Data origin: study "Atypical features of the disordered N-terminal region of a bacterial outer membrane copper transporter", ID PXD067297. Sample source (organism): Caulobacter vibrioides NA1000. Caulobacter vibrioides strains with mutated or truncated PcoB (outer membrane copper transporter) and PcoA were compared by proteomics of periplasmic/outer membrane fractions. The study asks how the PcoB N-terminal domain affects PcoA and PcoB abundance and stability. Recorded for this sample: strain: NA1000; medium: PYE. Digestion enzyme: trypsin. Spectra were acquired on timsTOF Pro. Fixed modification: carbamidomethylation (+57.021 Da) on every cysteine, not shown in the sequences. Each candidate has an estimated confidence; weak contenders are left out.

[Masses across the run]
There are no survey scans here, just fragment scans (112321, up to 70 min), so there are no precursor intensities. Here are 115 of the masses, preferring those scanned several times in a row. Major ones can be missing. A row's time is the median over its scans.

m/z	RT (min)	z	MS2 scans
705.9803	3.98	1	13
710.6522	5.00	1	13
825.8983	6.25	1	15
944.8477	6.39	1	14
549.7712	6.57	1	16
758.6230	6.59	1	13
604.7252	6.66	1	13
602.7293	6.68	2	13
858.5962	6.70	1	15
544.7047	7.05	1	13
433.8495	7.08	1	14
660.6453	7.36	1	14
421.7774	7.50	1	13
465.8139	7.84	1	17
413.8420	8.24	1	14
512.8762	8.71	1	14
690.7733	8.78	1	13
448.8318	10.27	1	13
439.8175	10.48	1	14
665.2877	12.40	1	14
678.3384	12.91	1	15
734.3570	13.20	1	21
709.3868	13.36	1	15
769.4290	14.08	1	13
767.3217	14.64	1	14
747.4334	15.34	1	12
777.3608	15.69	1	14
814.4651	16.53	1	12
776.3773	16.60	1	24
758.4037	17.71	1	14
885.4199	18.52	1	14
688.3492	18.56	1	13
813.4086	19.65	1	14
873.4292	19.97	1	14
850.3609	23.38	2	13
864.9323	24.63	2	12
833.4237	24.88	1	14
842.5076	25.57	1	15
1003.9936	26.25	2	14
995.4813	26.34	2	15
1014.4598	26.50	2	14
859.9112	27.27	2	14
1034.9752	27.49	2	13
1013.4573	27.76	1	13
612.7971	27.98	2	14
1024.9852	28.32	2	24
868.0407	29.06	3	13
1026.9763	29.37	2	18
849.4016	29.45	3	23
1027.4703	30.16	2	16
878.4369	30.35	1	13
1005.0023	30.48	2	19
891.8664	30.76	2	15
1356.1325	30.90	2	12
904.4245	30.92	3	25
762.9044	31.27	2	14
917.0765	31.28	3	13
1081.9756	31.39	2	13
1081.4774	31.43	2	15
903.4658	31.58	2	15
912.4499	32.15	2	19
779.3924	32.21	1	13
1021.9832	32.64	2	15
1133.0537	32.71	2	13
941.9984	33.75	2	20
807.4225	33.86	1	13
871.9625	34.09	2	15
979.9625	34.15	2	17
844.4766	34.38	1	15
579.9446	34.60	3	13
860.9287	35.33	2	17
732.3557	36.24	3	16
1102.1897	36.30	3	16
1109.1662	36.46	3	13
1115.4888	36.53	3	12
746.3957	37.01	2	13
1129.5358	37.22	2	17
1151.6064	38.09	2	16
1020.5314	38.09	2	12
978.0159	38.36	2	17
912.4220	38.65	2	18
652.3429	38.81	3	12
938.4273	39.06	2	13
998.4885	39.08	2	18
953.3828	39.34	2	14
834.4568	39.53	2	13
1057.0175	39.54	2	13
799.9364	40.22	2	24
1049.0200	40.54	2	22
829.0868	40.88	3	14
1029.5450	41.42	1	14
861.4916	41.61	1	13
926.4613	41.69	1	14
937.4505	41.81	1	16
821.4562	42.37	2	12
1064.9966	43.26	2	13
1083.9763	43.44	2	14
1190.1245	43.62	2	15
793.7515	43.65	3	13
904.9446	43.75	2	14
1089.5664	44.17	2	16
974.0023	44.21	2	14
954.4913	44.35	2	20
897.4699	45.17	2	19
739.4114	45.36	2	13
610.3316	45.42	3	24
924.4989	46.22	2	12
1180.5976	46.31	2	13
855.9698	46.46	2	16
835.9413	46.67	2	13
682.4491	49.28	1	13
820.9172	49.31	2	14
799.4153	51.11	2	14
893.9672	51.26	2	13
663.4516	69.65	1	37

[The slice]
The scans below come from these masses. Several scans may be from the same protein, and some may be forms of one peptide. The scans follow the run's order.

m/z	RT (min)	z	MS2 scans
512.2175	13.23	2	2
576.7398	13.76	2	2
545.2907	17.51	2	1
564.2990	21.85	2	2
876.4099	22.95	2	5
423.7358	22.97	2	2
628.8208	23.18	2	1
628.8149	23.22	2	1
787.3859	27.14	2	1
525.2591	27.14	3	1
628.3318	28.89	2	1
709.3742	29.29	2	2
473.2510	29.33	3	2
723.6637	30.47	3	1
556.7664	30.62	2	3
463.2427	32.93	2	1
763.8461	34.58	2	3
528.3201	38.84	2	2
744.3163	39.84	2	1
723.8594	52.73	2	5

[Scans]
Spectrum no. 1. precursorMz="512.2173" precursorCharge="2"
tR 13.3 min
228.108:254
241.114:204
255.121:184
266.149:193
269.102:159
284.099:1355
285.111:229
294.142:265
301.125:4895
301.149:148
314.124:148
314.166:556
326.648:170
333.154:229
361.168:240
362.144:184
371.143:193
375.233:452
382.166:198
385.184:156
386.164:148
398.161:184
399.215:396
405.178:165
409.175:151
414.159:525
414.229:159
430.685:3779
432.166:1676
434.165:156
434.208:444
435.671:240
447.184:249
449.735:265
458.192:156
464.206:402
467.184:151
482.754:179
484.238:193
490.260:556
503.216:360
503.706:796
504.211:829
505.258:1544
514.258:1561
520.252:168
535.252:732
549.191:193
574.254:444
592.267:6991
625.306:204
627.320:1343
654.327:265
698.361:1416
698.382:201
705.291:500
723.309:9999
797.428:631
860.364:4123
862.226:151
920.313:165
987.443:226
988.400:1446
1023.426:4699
Proposed sequence: YHMGASSDR
Match confidence: 0.99
Other possibilities: none found
Protein: 2-oxoglutarate dehydrogenase E1 component (sucA, A0A0H3C4B5)
Matched peaks: 464.206 (y4+) | 535.252 (y5+) | 592.267 (y6+) | 723.309 (y7+) | 860.364 (y8+) | 430.685 (y8++) | 301.125 (b2+) | 432.166 (b3+) | 447.184 (y4-NH3+) | 574.254 (y6-H2O+) | 705.291 (y7-H2O+) | 414.159 (b3-H2O+) | 503.216 (precursor-H2O++) | 503.706 (precursor-NH3++) | 1023.426 (precursor+) | 504.211 (precursor-NH3++ isotope)

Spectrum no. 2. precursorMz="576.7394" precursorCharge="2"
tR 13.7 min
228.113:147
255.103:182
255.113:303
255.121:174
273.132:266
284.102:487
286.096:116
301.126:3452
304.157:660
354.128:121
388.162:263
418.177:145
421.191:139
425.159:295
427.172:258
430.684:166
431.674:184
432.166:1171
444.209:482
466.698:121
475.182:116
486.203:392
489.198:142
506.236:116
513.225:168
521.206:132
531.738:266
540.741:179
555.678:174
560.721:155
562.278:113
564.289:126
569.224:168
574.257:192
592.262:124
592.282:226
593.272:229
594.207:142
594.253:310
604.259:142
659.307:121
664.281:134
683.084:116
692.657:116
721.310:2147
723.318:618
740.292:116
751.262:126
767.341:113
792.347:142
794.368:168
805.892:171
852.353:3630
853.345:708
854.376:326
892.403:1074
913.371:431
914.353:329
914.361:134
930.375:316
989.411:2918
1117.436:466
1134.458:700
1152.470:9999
Relative to scan 1, this peptide measures about 129.04 Da heavier. The peaks in common include scan 1's b2+ and b3+. Moved by the same mass: scan 1's y5+ to 664.281 (y6+ here), y6+ to 721.310 (y7+ here), y7+ to 852.353 (y8+ here), y8+ to 989.411 (y9+ here).
Proposed sequence: YHMGASSDRE
Match confidence: 0.98
Other possibilities: none found
Protein: 2-oxoglutarate dehydrogenase E1 component (sucA, A0A0H3C4B5)
Matched peaks: 304.157 (y2+) | 664.281 (y6+) | 721.310 (y7+) | 852.353 (y8+) | 989.411 (y9+) | 301.126 (b2+) | 432.166 (b3+) | 489.198 (b4+) | 425.159 (b8++) | 486.203 (y9-H2O++) | 273.132 (a2+) | 1152.470 (precursor+)

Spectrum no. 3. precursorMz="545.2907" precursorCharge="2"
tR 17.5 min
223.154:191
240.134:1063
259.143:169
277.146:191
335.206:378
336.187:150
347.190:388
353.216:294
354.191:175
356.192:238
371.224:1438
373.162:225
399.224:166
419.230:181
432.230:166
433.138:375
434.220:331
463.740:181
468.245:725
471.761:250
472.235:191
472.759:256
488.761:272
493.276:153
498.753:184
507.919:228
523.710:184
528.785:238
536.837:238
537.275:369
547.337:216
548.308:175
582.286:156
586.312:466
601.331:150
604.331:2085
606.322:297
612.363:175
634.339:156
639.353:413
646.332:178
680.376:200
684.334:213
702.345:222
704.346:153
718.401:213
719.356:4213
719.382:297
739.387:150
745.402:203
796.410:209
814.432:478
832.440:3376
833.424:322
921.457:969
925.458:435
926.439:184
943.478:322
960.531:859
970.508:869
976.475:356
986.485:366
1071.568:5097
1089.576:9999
Proposed sequence: EKSLTPSAEK
Match confidence: 0.99
Other possibilities: none found
Protein: Transcription-repair-coupling factor (mfd, A0A0H3C9F5)
Matched peaks: 347.190 (y3+) | 434.220 (y4+) | 745.402 (y7+) | 832.440 (y8+) | 960.531 (y9+) | 814.432 (b8+) | 943.478 (b9+) | 472.235 (b9++) | 471.761 (y9-H2O++) | 240.134 (b2-H2O+) | 796.410 (b8-H2O+) | 925.458 (b9-H2O+) | 926.439 (b9-NH3+) | 1089.576 (precursor+)

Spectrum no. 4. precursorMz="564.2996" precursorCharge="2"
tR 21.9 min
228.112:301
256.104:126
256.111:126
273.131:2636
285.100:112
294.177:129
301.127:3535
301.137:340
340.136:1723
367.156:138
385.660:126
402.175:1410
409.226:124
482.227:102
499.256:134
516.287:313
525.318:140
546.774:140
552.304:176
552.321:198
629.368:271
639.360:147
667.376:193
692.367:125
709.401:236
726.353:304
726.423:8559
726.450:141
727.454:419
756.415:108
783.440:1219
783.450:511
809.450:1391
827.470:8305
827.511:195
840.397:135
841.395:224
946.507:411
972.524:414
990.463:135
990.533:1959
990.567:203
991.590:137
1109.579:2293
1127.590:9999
Proposed sequence: HYTPLNNIR
Match confidence: 0.99
Other possibilities: none found
Protein: 2-oxoglutarate dehydrogenase E1 component (sucA, A0A0H3C4B5)
Matched peaks: 516.287 (y4+) | 629.368 (y5+) | 726.423 (y6+) | 827.470 (y7+) | 990.533 (y8+) | 301.127 (b2+) | 402.175 (b3+) | 726.353 (b6+) | 840.397 (b7+) | 499.256 (y4-NH3+) | 709.401 (y6-NH3+) | 972.524 (y8-H2O+) | 273.131 (a2+) | 1127.590 (precursor+)

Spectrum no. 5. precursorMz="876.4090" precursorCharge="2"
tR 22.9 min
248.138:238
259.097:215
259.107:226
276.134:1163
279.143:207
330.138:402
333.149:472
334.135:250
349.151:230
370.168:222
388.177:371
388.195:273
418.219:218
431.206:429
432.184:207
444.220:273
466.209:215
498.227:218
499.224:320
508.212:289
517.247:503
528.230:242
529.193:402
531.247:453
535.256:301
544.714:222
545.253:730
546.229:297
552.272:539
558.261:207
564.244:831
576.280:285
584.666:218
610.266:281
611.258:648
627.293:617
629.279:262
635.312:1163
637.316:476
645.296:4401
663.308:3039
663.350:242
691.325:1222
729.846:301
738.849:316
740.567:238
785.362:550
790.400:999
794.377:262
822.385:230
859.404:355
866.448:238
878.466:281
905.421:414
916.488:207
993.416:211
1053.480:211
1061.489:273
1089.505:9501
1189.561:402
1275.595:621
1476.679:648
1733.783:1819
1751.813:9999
Proposed sequence: FQGGSSVPSDVEGSGDVK
Match confidence: 0.90
Other possibilities: none found
Protein: 2-oxoglutarate dehydrogenase E1 component (sucA, A0A0H3C4B5)
Matched peaks: 691.325 (y7+) | 790.400 (y8+) | 905.421 (y9+) | 1089.505 (y11+) | 545.253 (y11++) | 1275.595 (y13+) | 1476.679 (y16+) | 738.849 (y16++) | 276.134 (b2+) | 564.244 (b6+) | 663.308 (b7+) | 1061.489 (b11+) | 729.846 (y16-H2O++) | 259.107 (b2-NH3+) | 546.229 (b6-H2O+) | 645.296 (b7-H2O+) | 248.138 (a2+) | 635.312 (a7+) | 1751.813 (precursor+) | 330.138 (int(QGGS)) | 528.230 (int(PSDVE))

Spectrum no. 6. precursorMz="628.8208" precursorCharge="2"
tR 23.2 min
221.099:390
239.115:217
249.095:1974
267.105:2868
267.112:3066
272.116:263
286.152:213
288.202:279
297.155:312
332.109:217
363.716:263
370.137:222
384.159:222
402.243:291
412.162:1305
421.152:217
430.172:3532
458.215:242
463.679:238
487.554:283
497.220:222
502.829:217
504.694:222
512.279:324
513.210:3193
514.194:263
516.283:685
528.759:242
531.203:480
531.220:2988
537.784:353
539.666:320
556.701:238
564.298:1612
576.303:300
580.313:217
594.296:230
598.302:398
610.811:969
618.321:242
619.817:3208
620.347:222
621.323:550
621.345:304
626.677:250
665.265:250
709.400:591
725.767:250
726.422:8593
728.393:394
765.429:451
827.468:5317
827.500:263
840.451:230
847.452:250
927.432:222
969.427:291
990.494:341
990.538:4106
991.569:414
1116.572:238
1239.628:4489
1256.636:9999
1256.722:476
Relative to scan 4, this peptide measures about 129.04 Da heavier. Shared peaks include that scan's y4+, y6+, y7+ and y8+. Moved by the same mass: that scan's b2+ to 430.172 (b3+ here), b3+ to 531.220 (b4+ here), b7+ to 969.427 (b8+ here).
Proposed sequence: EHYTPLNNIR
Match confidence: 0.99
Other possibilities: none found
Protein: 2-oxoglutarate dehydrogenase E1 component (sucA, A0A0H3C4B5)
Matched peaks: 288.202 (y2+) | 402.243 (y3+) | 516.283 (y4+) | 726.422 (y6+) | 363.716 (y6++) | 827.468 (y7+) | 990.538 (y8+) | 564.298 (y9++) | 267.112 (b2+) | 430.172 (b3+) | 531.220 (b4+) | 969.427 (b8+) | 709.400 (y6-NH3+) | 249.095 (b2-H2O+) | 412.162 (b3-H2O+) | 513.210 (b4-H2O+) | 239.115 (a2+) | 619.817 (precursor-H2O++) | 1256.636 (precursor+)

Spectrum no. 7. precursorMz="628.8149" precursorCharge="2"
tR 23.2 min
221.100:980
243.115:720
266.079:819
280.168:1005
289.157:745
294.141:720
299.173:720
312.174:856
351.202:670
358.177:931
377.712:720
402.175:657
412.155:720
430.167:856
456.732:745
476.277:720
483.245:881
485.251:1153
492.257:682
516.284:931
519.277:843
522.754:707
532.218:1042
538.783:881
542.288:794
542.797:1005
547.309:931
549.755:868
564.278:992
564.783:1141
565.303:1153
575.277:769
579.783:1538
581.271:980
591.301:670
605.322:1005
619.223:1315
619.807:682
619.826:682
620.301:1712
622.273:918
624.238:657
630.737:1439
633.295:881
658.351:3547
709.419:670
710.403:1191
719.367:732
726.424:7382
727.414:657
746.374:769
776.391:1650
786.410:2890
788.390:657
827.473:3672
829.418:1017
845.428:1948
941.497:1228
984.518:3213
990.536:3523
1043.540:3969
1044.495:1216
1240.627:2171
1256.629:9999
The same precursor as scan 6 and at about the same time. The peaks in common include scan 6's b3+, y4+, y6+, y7+ and y8+.
Proposed sequence: EHYTPLNNIR
Match confidence: 0.60
Other possibilities: none of these (0.40)
Protein: 2-oxoglutarate dehydrogenase E1 component (sucA, A0A0H3C4B5), if the peptide is right
Matched peaks: 516.284 (y4+) | 726.424 (y6+) | 827.473 (y7+) | 990.536 (y8+) | 430.167 (b3+) | 412.155 (b3-H2O+) | 402.175 (a3+) | 620.301 (precursor-NH3++) | 1256.629 (precursor+)

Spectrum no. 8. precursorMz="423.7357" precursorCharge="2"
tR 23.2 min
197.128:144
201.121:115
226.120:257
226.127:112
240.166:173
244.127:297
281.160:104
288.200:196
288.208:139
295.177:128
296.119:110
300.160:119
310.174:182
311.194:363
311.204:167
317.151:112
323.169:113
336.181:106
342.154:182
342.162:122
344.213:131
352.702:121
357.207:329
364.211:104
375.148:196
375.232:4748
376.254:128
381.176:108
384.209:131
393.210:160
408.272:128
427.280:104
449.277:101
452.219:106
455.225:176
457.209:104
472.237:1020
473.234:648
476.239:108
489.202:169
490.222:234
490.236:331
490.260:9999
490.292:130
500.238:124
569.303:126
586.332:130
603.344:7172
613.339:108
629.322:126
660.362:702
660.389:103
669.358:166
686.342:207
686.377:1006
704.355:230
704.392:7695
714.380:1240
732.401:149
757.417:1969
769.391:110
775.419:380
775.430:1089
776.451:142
Proposed sequence: AATLDSLR
Match confidence: 0.99
Other possibilities: none found
Protein: 2-oxoglutarate dehydrogenase E1 component (sucA, A0A0H3C4B5)
Matched peaks: 288.200 (y2+) | 375.232 (y3+) | 490.260 (y4+) | 603.344 (y5+) | 704.392 (y6+) | 352.702 (y6++) | 775.430 (y7+) | 244.127 (b3+) | 357.207 (b4+) | 472.237 (b5+) | 473.234 (y4-NH3+) | 686.377 (y6-H2O+) | 757.417 (y7-H2O+) | 226.120 (b3-H2O+) | 201.121 (int(SL))

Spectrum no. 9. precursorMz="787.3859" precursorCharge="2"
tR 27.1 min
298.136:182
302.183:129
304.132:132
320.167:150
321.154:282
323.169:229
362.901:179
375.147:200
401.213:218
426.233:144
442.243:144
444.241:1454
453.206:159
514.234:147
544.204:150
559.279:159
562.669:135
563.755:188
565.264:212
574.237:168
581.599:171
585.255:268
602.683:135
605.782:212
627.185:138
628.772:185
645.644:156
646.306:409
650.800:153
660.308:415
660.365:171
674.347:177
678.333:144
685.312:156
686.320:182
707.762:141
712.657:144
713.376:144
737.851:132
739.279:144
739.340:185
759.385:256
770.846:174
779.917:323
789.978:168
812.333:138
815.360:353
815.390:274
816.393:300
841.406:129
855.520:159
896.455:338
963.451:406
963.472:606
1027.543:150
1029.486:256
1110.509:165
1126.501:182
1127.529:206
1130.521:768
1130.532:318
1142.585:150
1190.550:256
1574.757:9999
Proposed sequence: VGVQYMHISDPAEK
Match confidence: 0.99
Other possibilities: none found
Protein: 2-oxoglutarate dehydrogenase E1 component (sucA, A0A0H3C4B5)
Matched peaks: 444.241 (y4+) | 559.279 (y5+) | 646.306 (y6+) | 759.385 (y7+) | 896.455 (y8+) | 1190.550 (y10+) | 737.851 (y13++) | 678.333 (b6+) | 815.390 (b7+) | 1130.532 (b10+) | 426.233 (y4-H2O+) | 650.800 (y11-H2O++) | 660.308 (b6-H2O+) | 605.782 (b11-NH3++)

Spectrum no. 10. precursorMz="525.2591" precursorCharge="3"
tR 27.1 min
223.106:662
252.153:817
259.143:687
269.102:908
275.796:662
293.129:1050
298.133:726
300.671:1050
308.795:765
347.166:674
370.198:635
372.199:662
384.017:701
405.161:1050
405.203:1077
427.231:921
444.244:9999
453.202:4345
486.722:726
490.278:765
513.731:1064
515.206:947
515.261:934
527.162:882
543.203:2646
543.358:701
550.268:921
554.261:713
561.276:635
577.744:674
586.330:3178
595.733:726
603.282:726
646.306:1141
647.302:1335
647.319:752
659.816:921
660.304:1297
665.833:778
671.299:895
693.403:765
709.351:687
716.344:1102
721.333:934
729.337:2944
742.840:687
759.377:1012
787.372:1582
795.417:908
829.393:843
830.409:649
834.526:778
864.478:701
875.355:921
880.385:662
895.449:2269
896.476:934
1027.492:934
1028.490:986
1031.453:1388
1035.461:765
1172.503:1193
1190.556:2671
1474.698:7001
Same neutral mass as scan 9, in a different charge state and at about the same time. The peaks in common include that scan's y4+, y6+, y7+ and y10+.
Proposed sequence: VGVQYMHISDPAEK
Match confidence: 0.99
Other possibilities: none found
Protein: 2-oxoglutarate dehydrogenase E1 component (sucA, A0A0H3C4B5)
Matched peaks: 444.244 (y4+) | 646.306 (y6+) | 759.377 (y7+) | 1027.492 (y9+) | 1190.556 (y10+) | 659.816 (y11++) | 709.351 (y12++) | 1474.698 (y13+) | 729.337 (y13-NH3++) | 1028.490 (y9+ isotope)

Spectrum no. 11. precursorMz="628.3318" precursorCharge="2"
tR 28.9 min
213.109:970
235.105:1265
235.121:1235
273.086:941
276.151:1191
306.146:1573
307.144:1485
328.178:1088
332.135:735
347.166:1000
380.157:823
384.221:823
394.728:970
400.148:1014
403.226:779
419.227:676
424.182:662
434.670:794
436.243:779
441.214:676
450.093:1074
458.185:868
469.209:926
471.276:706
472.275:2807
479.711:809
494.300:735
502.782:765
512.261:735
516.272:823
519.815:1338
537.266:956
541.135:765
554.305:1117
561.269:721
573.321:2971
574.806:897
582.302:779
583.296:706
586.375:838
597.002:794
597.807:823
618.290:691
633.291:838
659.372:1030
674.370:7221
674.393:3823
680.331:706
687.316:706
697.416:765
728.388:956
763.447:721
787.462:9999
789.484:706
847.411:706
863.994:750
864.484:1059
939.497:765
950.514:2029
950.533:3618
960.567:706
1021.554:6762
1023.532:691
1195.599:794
Proposed sequence: AYAYLTTPVEK
Match confidence: 0.99
Other possibilities: none found
Protein: Transcription-repair-coupling factor (mfd, A0A0H3C9F5)
Matched peaks: 276.151 (y2+) | 472.275 (y4+) | 573.321 (y5+) | 674.370 (y6+) | 787.462 (y7+) | 950.514 (y8+) | 1021.554 (y9+) | 235.105 (b2+) | 306.146 (b3+) | 469.209 (b4+) | 582.302 (b5+) | 441.214 (a4+)

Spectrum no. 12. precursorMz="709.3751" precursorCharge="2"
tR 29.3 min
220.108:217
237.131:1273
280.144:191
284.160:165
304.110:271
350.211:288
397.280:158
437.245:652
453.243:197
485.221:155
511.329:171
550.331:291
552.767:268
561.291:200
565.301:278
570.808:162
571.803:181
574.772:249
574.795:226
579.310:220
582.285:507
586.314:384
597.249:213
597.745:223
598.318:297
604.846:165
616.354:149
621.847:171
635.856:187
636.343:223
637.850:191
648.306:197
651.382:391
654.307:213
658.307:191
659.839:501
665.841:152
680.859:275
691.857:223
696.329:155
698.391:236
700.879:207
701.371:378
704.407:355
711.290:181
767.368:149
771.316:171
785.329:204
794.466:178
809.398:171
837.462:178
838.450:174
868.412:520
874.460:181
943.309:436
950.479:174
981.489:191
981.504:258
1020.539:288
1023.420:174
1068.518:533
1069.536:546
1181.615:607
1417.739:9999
Proposed sequence: VHLSLTANPSHLE
Match confidence: 0.99
Other possibilities: none found
Protein: 2-oxoglutarate dehydrogenase E1 component (sucA, A0A0H3C4B5)
Matched peaks: 582.285 (y5+) | 696.329 (y6+) | 767.368 (y7+) | 868.412 (y8+) | 981.504 (y9+) | 1068.518 (y10+) | 1181.615 (y11+) | 659.839 (y12++) | 237.131 (b2+) | 437.245 (b4+) | 550.331 (b5+) | 651.382 (b6+) | 1020.539 (b10+) | 579.310 (b11++) | 635.856 (b12++) | 704.407 (b7-H2O+) | 1417.739 (precursor+)

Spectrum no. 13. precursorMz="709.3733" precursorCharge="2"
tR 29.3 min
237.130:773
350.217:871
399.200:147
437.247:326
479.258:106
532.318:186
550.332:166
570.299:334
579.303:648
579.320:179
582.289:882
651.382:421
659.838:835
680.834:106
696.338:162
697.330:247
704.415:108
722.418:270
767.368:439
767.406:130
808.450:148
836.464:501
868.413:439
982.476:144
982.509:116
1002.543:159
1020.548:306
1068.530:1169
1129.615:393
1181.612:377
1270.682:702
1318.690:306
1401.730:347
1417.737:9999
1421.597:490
The same precursor as scan 12 and at about the same time. The peaks in common include that scan's b11++, y5+, y6+, y7+, y8+, y10+, y11+ and y12++.
Proposed sequence: VHLSLTANPSHLE
Match confidence: 0.99
Other possibilities: none found
Protein: 2-oxoglutarate dehydrogenase E1 component (sucA, A0A0H3C4B5)
Matched peaks: 582.289 (y5+) | 696.338 (y6+) | 767.368 (y7+) | 868.413 (y8+) | 1068.530 (y10+) | 1181.612 (y11+) | 1318.690 (y12+) | 659.838 (y12++) | 237.130 (b2+) | 350.217 (b3+) | 437.247 (b4+) | 550.332 (b5+) | 651.382 (b6+) | 722.418 (b7+) | 836.464 (b8+) | 1020.548 (b10+) | 579.303 (b11++) | 1270.682 (b12+) | 532.318 (b5-H2O+) | 704.415 (b7-H2O+) | 1002.543 (b10-H2O+) | 570.299 (b11-H2O++) | 1417.737 (precursor+)

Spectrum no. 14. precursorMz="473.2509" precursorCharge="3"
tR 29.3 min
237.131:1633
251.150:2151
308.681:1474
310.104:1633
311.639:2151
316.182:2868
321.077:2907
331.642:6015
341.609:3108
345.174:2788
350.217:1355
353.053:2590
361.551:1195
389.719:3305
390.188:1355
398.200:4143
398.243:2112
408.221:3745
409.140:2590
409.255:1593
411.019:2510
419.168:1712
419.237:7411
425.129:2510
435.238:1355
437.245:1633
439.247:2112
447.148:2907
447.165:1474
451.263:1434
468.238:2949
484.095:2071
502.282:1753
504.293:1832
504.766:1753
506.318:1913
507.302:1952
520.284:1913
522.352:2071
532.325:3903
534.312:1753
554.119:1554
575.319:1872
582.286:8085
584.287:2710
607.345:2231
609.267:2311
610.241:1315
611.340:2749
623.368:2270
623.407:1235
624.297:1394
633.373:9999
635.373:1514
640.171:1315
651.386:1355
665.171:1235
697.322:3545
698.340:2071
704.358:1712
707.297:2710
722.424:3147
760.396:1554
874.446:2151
Same neutral mass as scan 13, in a different charge state and at about the same time. Shared peaks include that scan's b2+, b3+, b4+, b6+, b7+ and y5+.
Proposed sequence: VHLSLTANPSHLE
Match confidence: 0.99
Other possibilities: none found
Protein: 2-oxoglutarate dehydrogenase E1 component (sucA, A0A0H3C4B5)
Matched peaks: 398.200 (y3+) | 582.286 (y5+) | 237.131 (b2+) | 350.217 (b3+) | 437.245 (b4+) | 651.386 (b6+) | 722.424 (b7+) | 419.237 (b4-H2O+) | 532.325 (b5-H2O+) | 633.373 (b6-H2O+) | 409.255 (a4+) | 451.263 (int(HLSL))

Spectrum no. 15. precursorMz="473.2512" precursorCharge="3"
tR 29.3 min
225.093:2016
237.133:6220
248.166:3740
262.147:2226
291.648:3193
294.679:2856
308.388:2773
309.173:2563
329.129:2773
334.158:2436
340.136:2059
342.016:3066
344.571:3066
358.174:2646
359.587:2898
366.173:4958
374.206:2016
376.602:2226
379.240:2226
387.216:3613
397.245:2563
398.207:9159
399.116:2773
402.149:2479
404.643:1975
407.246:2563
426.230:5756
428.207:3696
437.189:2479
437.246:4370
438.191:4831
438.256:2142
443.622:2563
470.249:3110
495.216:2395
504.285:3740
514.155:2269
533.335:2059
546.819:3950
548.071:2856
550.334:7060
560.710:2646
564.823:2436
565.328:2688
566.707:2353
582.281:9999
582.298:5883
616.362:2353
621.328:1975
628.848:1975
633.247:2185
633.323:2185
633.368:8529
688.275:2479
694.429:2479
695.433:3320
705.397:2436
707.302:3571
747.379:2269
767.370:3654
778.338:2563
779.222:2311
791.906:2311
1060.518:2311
Same neutral mass as scan 13, in a different charge state and at about the same time. Recurring here: that scan's b2+, b4+, b5+, y5+ and y7+.
Proposed sequence: VHLSLTANPSHLE
Match confidence: 0.99
Other possibilities: none found
Protein: 2-oxoglutarate dehydrogenase E1 component (sucA, A0A0H3C4B5)
Matched peaks: 398.207 (y3+) | 582.281 (y5+) | 291.648 (y5++) | 767.370 (y7+) | 237.133 (b2+) | 437.246 (b4+) | 550.334 (b5+) | 582.298 (y11-H2O++) | 633.368 (b6-H2O+)

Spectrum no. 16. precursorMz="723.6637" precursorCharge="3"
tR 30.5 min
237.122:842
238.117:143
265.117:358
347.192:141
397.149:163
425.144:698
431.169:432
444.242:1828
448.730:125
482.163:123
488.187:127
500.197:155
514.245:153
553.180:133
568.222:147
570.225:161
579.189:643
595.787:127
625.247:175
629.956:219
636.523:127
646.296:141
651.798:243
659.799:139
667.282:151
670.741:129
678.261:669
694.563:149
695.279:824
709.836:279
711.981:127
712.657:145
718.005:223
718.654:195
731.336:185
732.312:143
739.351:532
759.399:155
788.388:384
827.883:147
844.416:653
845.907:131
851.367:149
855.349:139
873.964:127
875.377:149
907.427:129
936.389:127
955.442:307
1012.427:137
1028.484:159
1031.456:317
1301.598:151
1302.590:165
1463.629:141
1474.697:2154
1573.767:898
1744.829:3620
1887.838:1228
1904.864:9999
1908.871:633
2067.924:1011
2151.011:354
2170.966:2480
Against scan 9, the neutral mass is about 595.21 Da heavier. Shared peaks include that scan's y4+, y6+ and y7+.
Proposed sequence: TYCGNVGVQYMHISDPAEK
Match confidence: 0.99
Other possibilities: none found
Protein: 2-oxoglutarate dehydrogenase E1 component (sucA, A0A0H3C4B5)
Matched peaks: 347.192 (y3+) | 444.242 (y4+) | 646.296 (y6+) | 759.399 (y7+) | 448.730 (y8++) | 514.245 (y9++) | 595.787 (y10++) | 659.799 (y11++) | 1474.697 (y13+) | 1573.767 (y14+) | 844.416 (y15++) | 1744.829 (y16+) | 1904.864 (y17+) | 2067.924 (y18+) | 265.117 (b2+) | 425.144 (b3+) | 482.163 (b4+) | 695.279 (b6+) | 851.367 (b8+) | 1301.598 (y11-NH3+) | 1887.838 (y17-NH3+) | 579.189 (b5-NH3+) | 678.261 (b6-NH3+) | 237.122 (a2+) | 397.149 (a3+) | 667.282 (a6+) | 431.169 (int(CGNV)) | 1302.590 (y11-NH3+ isotope)

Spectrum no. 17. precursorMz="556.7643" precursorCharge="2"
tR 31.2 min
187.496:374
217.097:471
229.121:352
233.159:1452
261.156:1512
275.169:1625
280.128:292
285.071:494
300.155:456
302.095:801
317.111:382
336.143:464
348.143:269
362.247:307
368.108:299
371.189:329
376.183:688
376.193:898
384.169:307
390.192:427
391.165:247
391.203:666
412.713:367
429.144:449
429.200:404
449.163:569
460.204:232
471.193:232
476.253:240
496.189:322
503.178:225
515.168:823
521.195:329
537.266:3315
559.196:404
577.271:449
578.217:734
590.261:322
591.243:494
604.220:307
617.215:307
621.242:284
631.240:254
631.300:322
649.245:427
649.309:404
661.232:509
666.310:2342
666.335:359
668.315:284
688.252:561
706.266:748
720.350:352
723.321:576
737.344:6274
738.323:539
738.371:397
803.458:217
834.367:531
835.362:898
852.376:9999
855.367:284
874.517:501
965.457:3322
Proposed sequence: FLDAEFDAGK
Match confidence: 0.99
Other possibilities: none found
Protein: 2-oxoglutarate dehydrogenase E1 component (sucA, A0A0H3C4B5)
Matched peaks: 275.169 (y3+) | 390.192 (y4+) | 537.266 (y5+) | 666.310 (y6+) | 737.344 (y7+) | 852.376 (y8+) | 965.457 (y9+) | 261.156 (b2+) | 376.183 (b3+) | 723.321 (b6+) | 834.367 (y8-H2O+) | 835.362 (y8-NH3+) | 233.159 (a2+) | 300.155 (int(LDA))

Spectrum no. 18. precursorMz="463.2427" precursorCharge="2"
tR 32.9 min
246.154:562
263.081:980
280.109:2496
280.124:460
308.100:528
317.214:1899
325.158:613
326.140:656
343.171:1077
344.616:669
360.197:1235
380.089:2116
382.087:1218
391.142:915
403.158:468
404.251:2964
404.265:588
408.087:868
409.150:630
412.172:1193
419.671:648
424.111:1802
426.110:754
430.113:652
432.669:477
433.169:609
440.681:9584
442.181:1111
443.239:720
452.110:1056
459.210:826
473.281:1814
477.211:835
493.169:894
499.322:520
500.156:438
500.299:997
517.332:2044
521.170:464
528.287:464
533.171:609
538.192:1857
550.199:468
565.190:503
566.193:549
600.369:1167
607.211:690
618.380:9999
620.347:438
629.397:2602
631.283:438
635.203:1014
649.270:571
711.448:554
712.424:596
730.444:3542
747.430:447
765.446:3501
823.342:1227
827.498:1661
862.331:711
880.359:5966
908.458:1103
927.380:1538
Proposed sequence: CFTLSGLK
Match confidence: 0.99
Other possibilities: none found
Protein: 2-oxoglutarate dehydrogenase E1 component (sucA, A0A0H3C4B5)
Matched peaks: 317.214 (y3+) | 404.251 (y4+) | 517.332 (y5+) | 618.380 (y6+) | 765.446 (y7+) | 409.150 (b3+) | 499.322 (y5-H2O+) | 500.299 (y5-NH3+) | 600.369 (y6-H2O+) | 747.430 (y7-H2O+) | 391.142 (b3-H2O+) | 280.109 (a2+)

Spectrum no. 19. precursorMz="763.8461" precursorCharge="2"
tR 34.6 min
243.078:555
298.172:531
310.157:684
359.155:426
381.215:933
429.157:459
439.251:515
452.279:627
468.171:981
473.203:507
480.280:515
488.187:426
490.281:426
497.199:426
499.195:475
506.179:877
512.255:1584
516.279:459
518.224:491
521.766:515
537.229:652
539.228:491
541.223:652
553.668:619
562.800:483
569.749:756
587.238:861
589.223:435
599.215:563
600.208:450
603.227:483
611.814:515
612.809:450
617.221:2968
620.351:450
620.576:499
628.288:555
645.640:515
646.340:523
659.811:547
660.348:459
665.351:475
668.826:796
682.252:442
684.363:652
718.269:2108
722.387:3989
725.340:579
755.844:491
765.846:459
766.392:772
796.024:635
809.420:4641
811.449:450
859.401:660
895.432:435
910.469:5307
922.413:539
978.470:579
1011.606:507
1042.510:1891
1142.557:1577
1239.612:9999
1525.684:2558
Proposed sequence: GDDPTMTSPLMYAK
Match confidence: 0.99
Other possibilities: none found
Protein: 2-oxoglutarate dehydrogenase E1 component (sucA, A0A0H3C4B5)
Matched peaks: 381.215 (y3+) | 512.255 (y4+) | 722.387 (y6+) | 809.420 (y7+) | 910.469 (y8+) | 1142.557 (y10+) | 1239.612 (y11+) | 617.221 (b6+) | 718.269 (b7+) | 668.826 (y12-H2O++) | 468.171 (b5-H2O+) | 599.215 (b6-H2O+) | 429.157 (int(DDPT)) | 518.224 (int(PTMTS))

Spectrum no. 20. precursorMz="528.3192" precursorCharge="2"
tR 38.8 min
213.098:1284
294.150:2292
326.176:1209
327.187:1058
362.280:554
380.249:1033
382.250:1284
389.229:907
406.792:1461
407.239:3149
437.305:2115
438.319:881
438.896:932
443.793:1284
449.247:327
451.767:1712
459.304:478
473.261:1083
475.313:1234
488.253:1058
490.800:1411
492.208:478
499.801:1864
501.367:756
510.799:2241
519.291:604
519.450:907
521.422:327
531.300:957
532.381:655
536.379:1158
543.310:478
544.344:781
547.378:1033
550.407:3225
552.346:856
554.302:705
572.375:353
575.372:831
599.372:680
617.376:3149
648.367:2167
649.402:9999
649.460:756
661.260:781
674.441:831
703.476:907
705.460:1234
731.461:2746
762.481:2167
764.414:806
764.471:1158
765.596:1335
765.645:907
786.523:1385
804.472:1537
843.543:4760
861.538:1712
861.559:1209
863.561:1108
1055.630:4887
Proposed sequence: GHVLPLLLHG
Match confidence: 0.99
Other possibilities: none found
Protein: 2-oxoglutarate dehydrogenase E1 component (sucA, A0A0H3C4B5)
Matched peaks: 213.098 (y2+) | 326.176 (y3+) | 552.346 (y5+) | 649.402 (y6+) | 762.481 (y7+) | 861.559 (y8+) | 294.150 (b3+) | 407.239 (b4+) | 617.376 (b6+) | 843.543 (b8+) | 490.800 (b9++) | 389.229 (b4-H2O+) | 599.372 (b6-H2O+) | 1055.630 (precursor+)

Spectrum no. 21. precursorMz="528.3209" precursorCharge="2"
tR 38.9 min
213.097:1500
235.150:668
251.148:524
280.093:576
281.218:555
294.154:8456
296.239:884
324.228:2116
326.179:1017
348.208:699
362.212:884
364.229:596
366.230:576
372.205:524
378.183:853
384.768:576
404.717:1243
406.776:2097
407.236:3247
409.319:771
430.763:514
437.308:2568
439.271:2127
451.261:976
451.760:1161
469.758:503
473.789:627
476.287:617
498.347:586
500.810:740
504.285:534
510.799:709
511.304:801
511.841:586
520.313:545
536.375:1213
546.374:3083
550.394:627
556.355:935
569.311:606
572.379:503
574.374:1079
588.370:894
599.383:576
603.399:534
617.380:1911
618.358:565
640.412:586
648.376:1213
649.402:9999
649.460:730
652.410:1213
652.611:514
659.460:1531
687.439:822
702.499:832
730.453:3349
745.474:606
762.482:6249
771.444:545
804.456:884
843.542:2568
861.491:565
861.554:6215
Same precursor as scan 20 and at about the same time. Shared peaks include that scan's b4+, b6+, b8+, y2+, y3+, y6+, y7+ and y8+.
Proposed sequence: GHVLPLLLHG
Match confidence: 0.99
Other possibilities: none found
Protein: 2-oxoglutarate dehydrogenase E1 component (sucA, A0A0H3C4B5)
Matched peaks: 213.097 (y2+) | 326.179 (y3+) | 439.271 (y4+) | 649.402 (y6+) | 762.482 (y7+) | 861.554 (y8+) | 294.154 (b3+) | 407.236 (b4+) | 504.285 (b5+) | 617.380 (b6+) | 730.453 (b7+) | 843.542 (b8+) | 251.148 (int(LH)) | 324.228 (int(LPL)) | 364.229 (int(LLH)) | 437.308 (int(LPLL))

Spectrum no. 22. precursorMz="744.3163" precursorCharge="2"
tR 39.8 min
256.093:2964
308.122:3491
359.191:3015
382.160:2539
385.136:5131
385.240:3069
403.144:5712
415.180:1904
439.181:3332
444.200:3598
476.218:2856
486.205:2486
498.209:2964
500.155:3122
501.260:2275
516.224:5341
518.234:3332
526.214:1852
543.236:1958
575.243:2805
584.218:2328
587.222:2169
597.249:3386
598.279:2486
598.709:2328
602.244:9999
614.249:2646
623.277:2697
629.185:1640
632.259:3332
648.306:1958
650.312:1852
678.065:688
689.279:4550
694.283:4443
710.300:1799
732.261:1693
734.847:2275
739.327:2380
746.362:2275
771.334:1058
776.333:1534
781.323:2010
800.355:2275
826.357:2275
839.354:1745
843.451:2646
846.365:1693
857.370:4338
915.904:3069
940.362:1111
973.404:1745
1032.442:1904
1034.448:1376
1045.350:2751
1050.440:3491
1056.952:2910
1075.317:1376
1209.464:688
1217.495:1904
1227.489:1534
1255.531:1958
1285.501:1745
Proposed sequence: DASELDPASYGFSE
Match confidence: 0.90
Other possibilities: none found
Protein: 2-oxoglutarate dehydrogenase E1 component (sucA, A0A0H3C4B5)
Matched peaks: 382.160 (y3+) | 439.181 (y4+) | 602.244 (y5+) | 689.279 (y6+) | 857.370 (y8+) | 403.144 (b4+) | 516.224 (b5+) | 839.354 (y8-H2O+) | 256.093 (b3-H2O+) | 385.136 (b4-H2O+) | 710.300 (b7-H2O+) | 781.323 (b8-H2O+) | 308.122 (int(SYG)) | 623.277 (int(PASYGF))

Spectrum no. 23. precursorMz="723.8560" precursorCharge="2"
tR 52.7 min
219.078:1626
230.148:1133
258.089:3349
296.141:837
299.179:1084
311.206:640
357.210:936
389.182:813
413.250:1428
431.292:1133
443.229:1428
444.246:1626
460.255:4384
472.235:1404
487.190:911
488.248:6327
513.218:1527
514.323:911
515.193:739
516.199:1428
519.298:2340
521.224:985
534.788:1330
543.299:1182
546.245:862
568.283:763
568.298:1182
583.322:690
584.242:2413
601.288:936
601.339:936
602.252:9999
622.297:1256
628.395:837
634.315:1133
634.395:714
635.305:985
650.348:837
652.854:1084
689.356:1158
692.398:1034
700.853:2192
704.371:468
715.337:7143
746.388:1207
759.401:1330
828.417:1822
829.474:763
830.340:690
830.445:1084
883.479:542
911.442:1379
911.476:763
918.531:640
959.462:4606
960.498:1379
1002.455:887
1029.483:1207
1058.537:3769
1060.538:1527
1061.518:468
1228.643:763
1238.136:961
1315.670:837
Proposed sequence: MSGLVMLLPHGYE
Match confidence: 0.99
Other possibilities: none found
Protein: 2-oxoglutarate dehydrogenase E1 component (sucA, A0A0H3C4B5)
Matched peaks: 602.252 (y5+) | 715.337 (y6+) | 828.417 (y7+) | 959.462 (y8+) | 1058.537 (y9+) | 1228.643 (y11+) | 1315.670 (y12+) | 219.078 (b2+) | 389.182 (b4+) | 488.248 (b5+) | 487.190 (y4-H2O+) | 584.242 (y5-H2O+) | 258.089 (b3-H2O+) | 601.288 (b6-H2O+) | 460.255 (a5+) | 357.210 (int(SGLV))

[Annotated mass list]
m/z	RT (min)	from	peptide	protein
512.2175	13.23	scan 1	YHMGASSDR	sucA
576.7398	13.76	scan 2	YHMGASSDRE	sucA
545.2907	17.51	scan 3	EKSLTPSAEK	mfd
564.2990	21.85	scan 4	HYTPLNNIR	sucA
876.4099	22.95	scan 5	FQGGSSVPSDVEGSGDVK	sucA
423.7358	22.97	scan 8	AATLDSLR	sucA
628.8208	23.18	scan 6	EHYTPLNNIR	sucA
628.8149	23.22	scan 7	EHYTPLNNIR (uncertain)	sucA, if the peptide is right
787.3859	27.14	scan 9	VGVQYMHISDPAEK	sucA
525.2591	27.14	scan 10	VGVQYMHISDPAEK	sucA
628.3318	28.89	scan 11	AYAYLTTPVEK	mfd
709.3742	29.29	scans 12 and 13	VHLSLTANPSHLE	sucA
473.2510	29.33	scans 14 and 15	VHLSLTANPSHLE	sucA
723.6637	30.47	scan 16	TYCGNVGVQYMHISDPAEK	sucA
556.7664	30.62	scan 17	FLDAEFDAGK	sucA
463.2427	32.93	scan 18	CFTLSGLK	sucA
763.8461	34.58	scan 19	GDDPTMTSPLMYAK	sucA
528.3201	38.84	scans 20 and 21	GHVLPLLLHG	sucA
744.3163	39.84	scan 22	DASELDPASYGFSE	sucA
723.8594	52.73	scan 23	MSGLVMLLPHGYE	sucA

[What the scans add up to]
- Scans 1, 2, 4, 5, 6, 8, 9, 10, 12, 13, 14, 15, 16, 17, 18, 19, 20, 21, 22 and 23: 15 peptides of 2-oxoglutarate dehydrogenase E1 component (sucA, A0A0H3C4B5). These scans cover residues 116-123, 151-164, 194-212, 315-342, 348-360, 387-396, 409-416, 502-515, 551-560, 679-688 and 753-765 of its 987 residues. Scan 7 may belong here too.
- Scans 3 and 11: 2 peptides of Transcription-repair-coupling factor (mfd, A0A0H3C9F5). These scans cover residues 916-934 of its 1155 residues.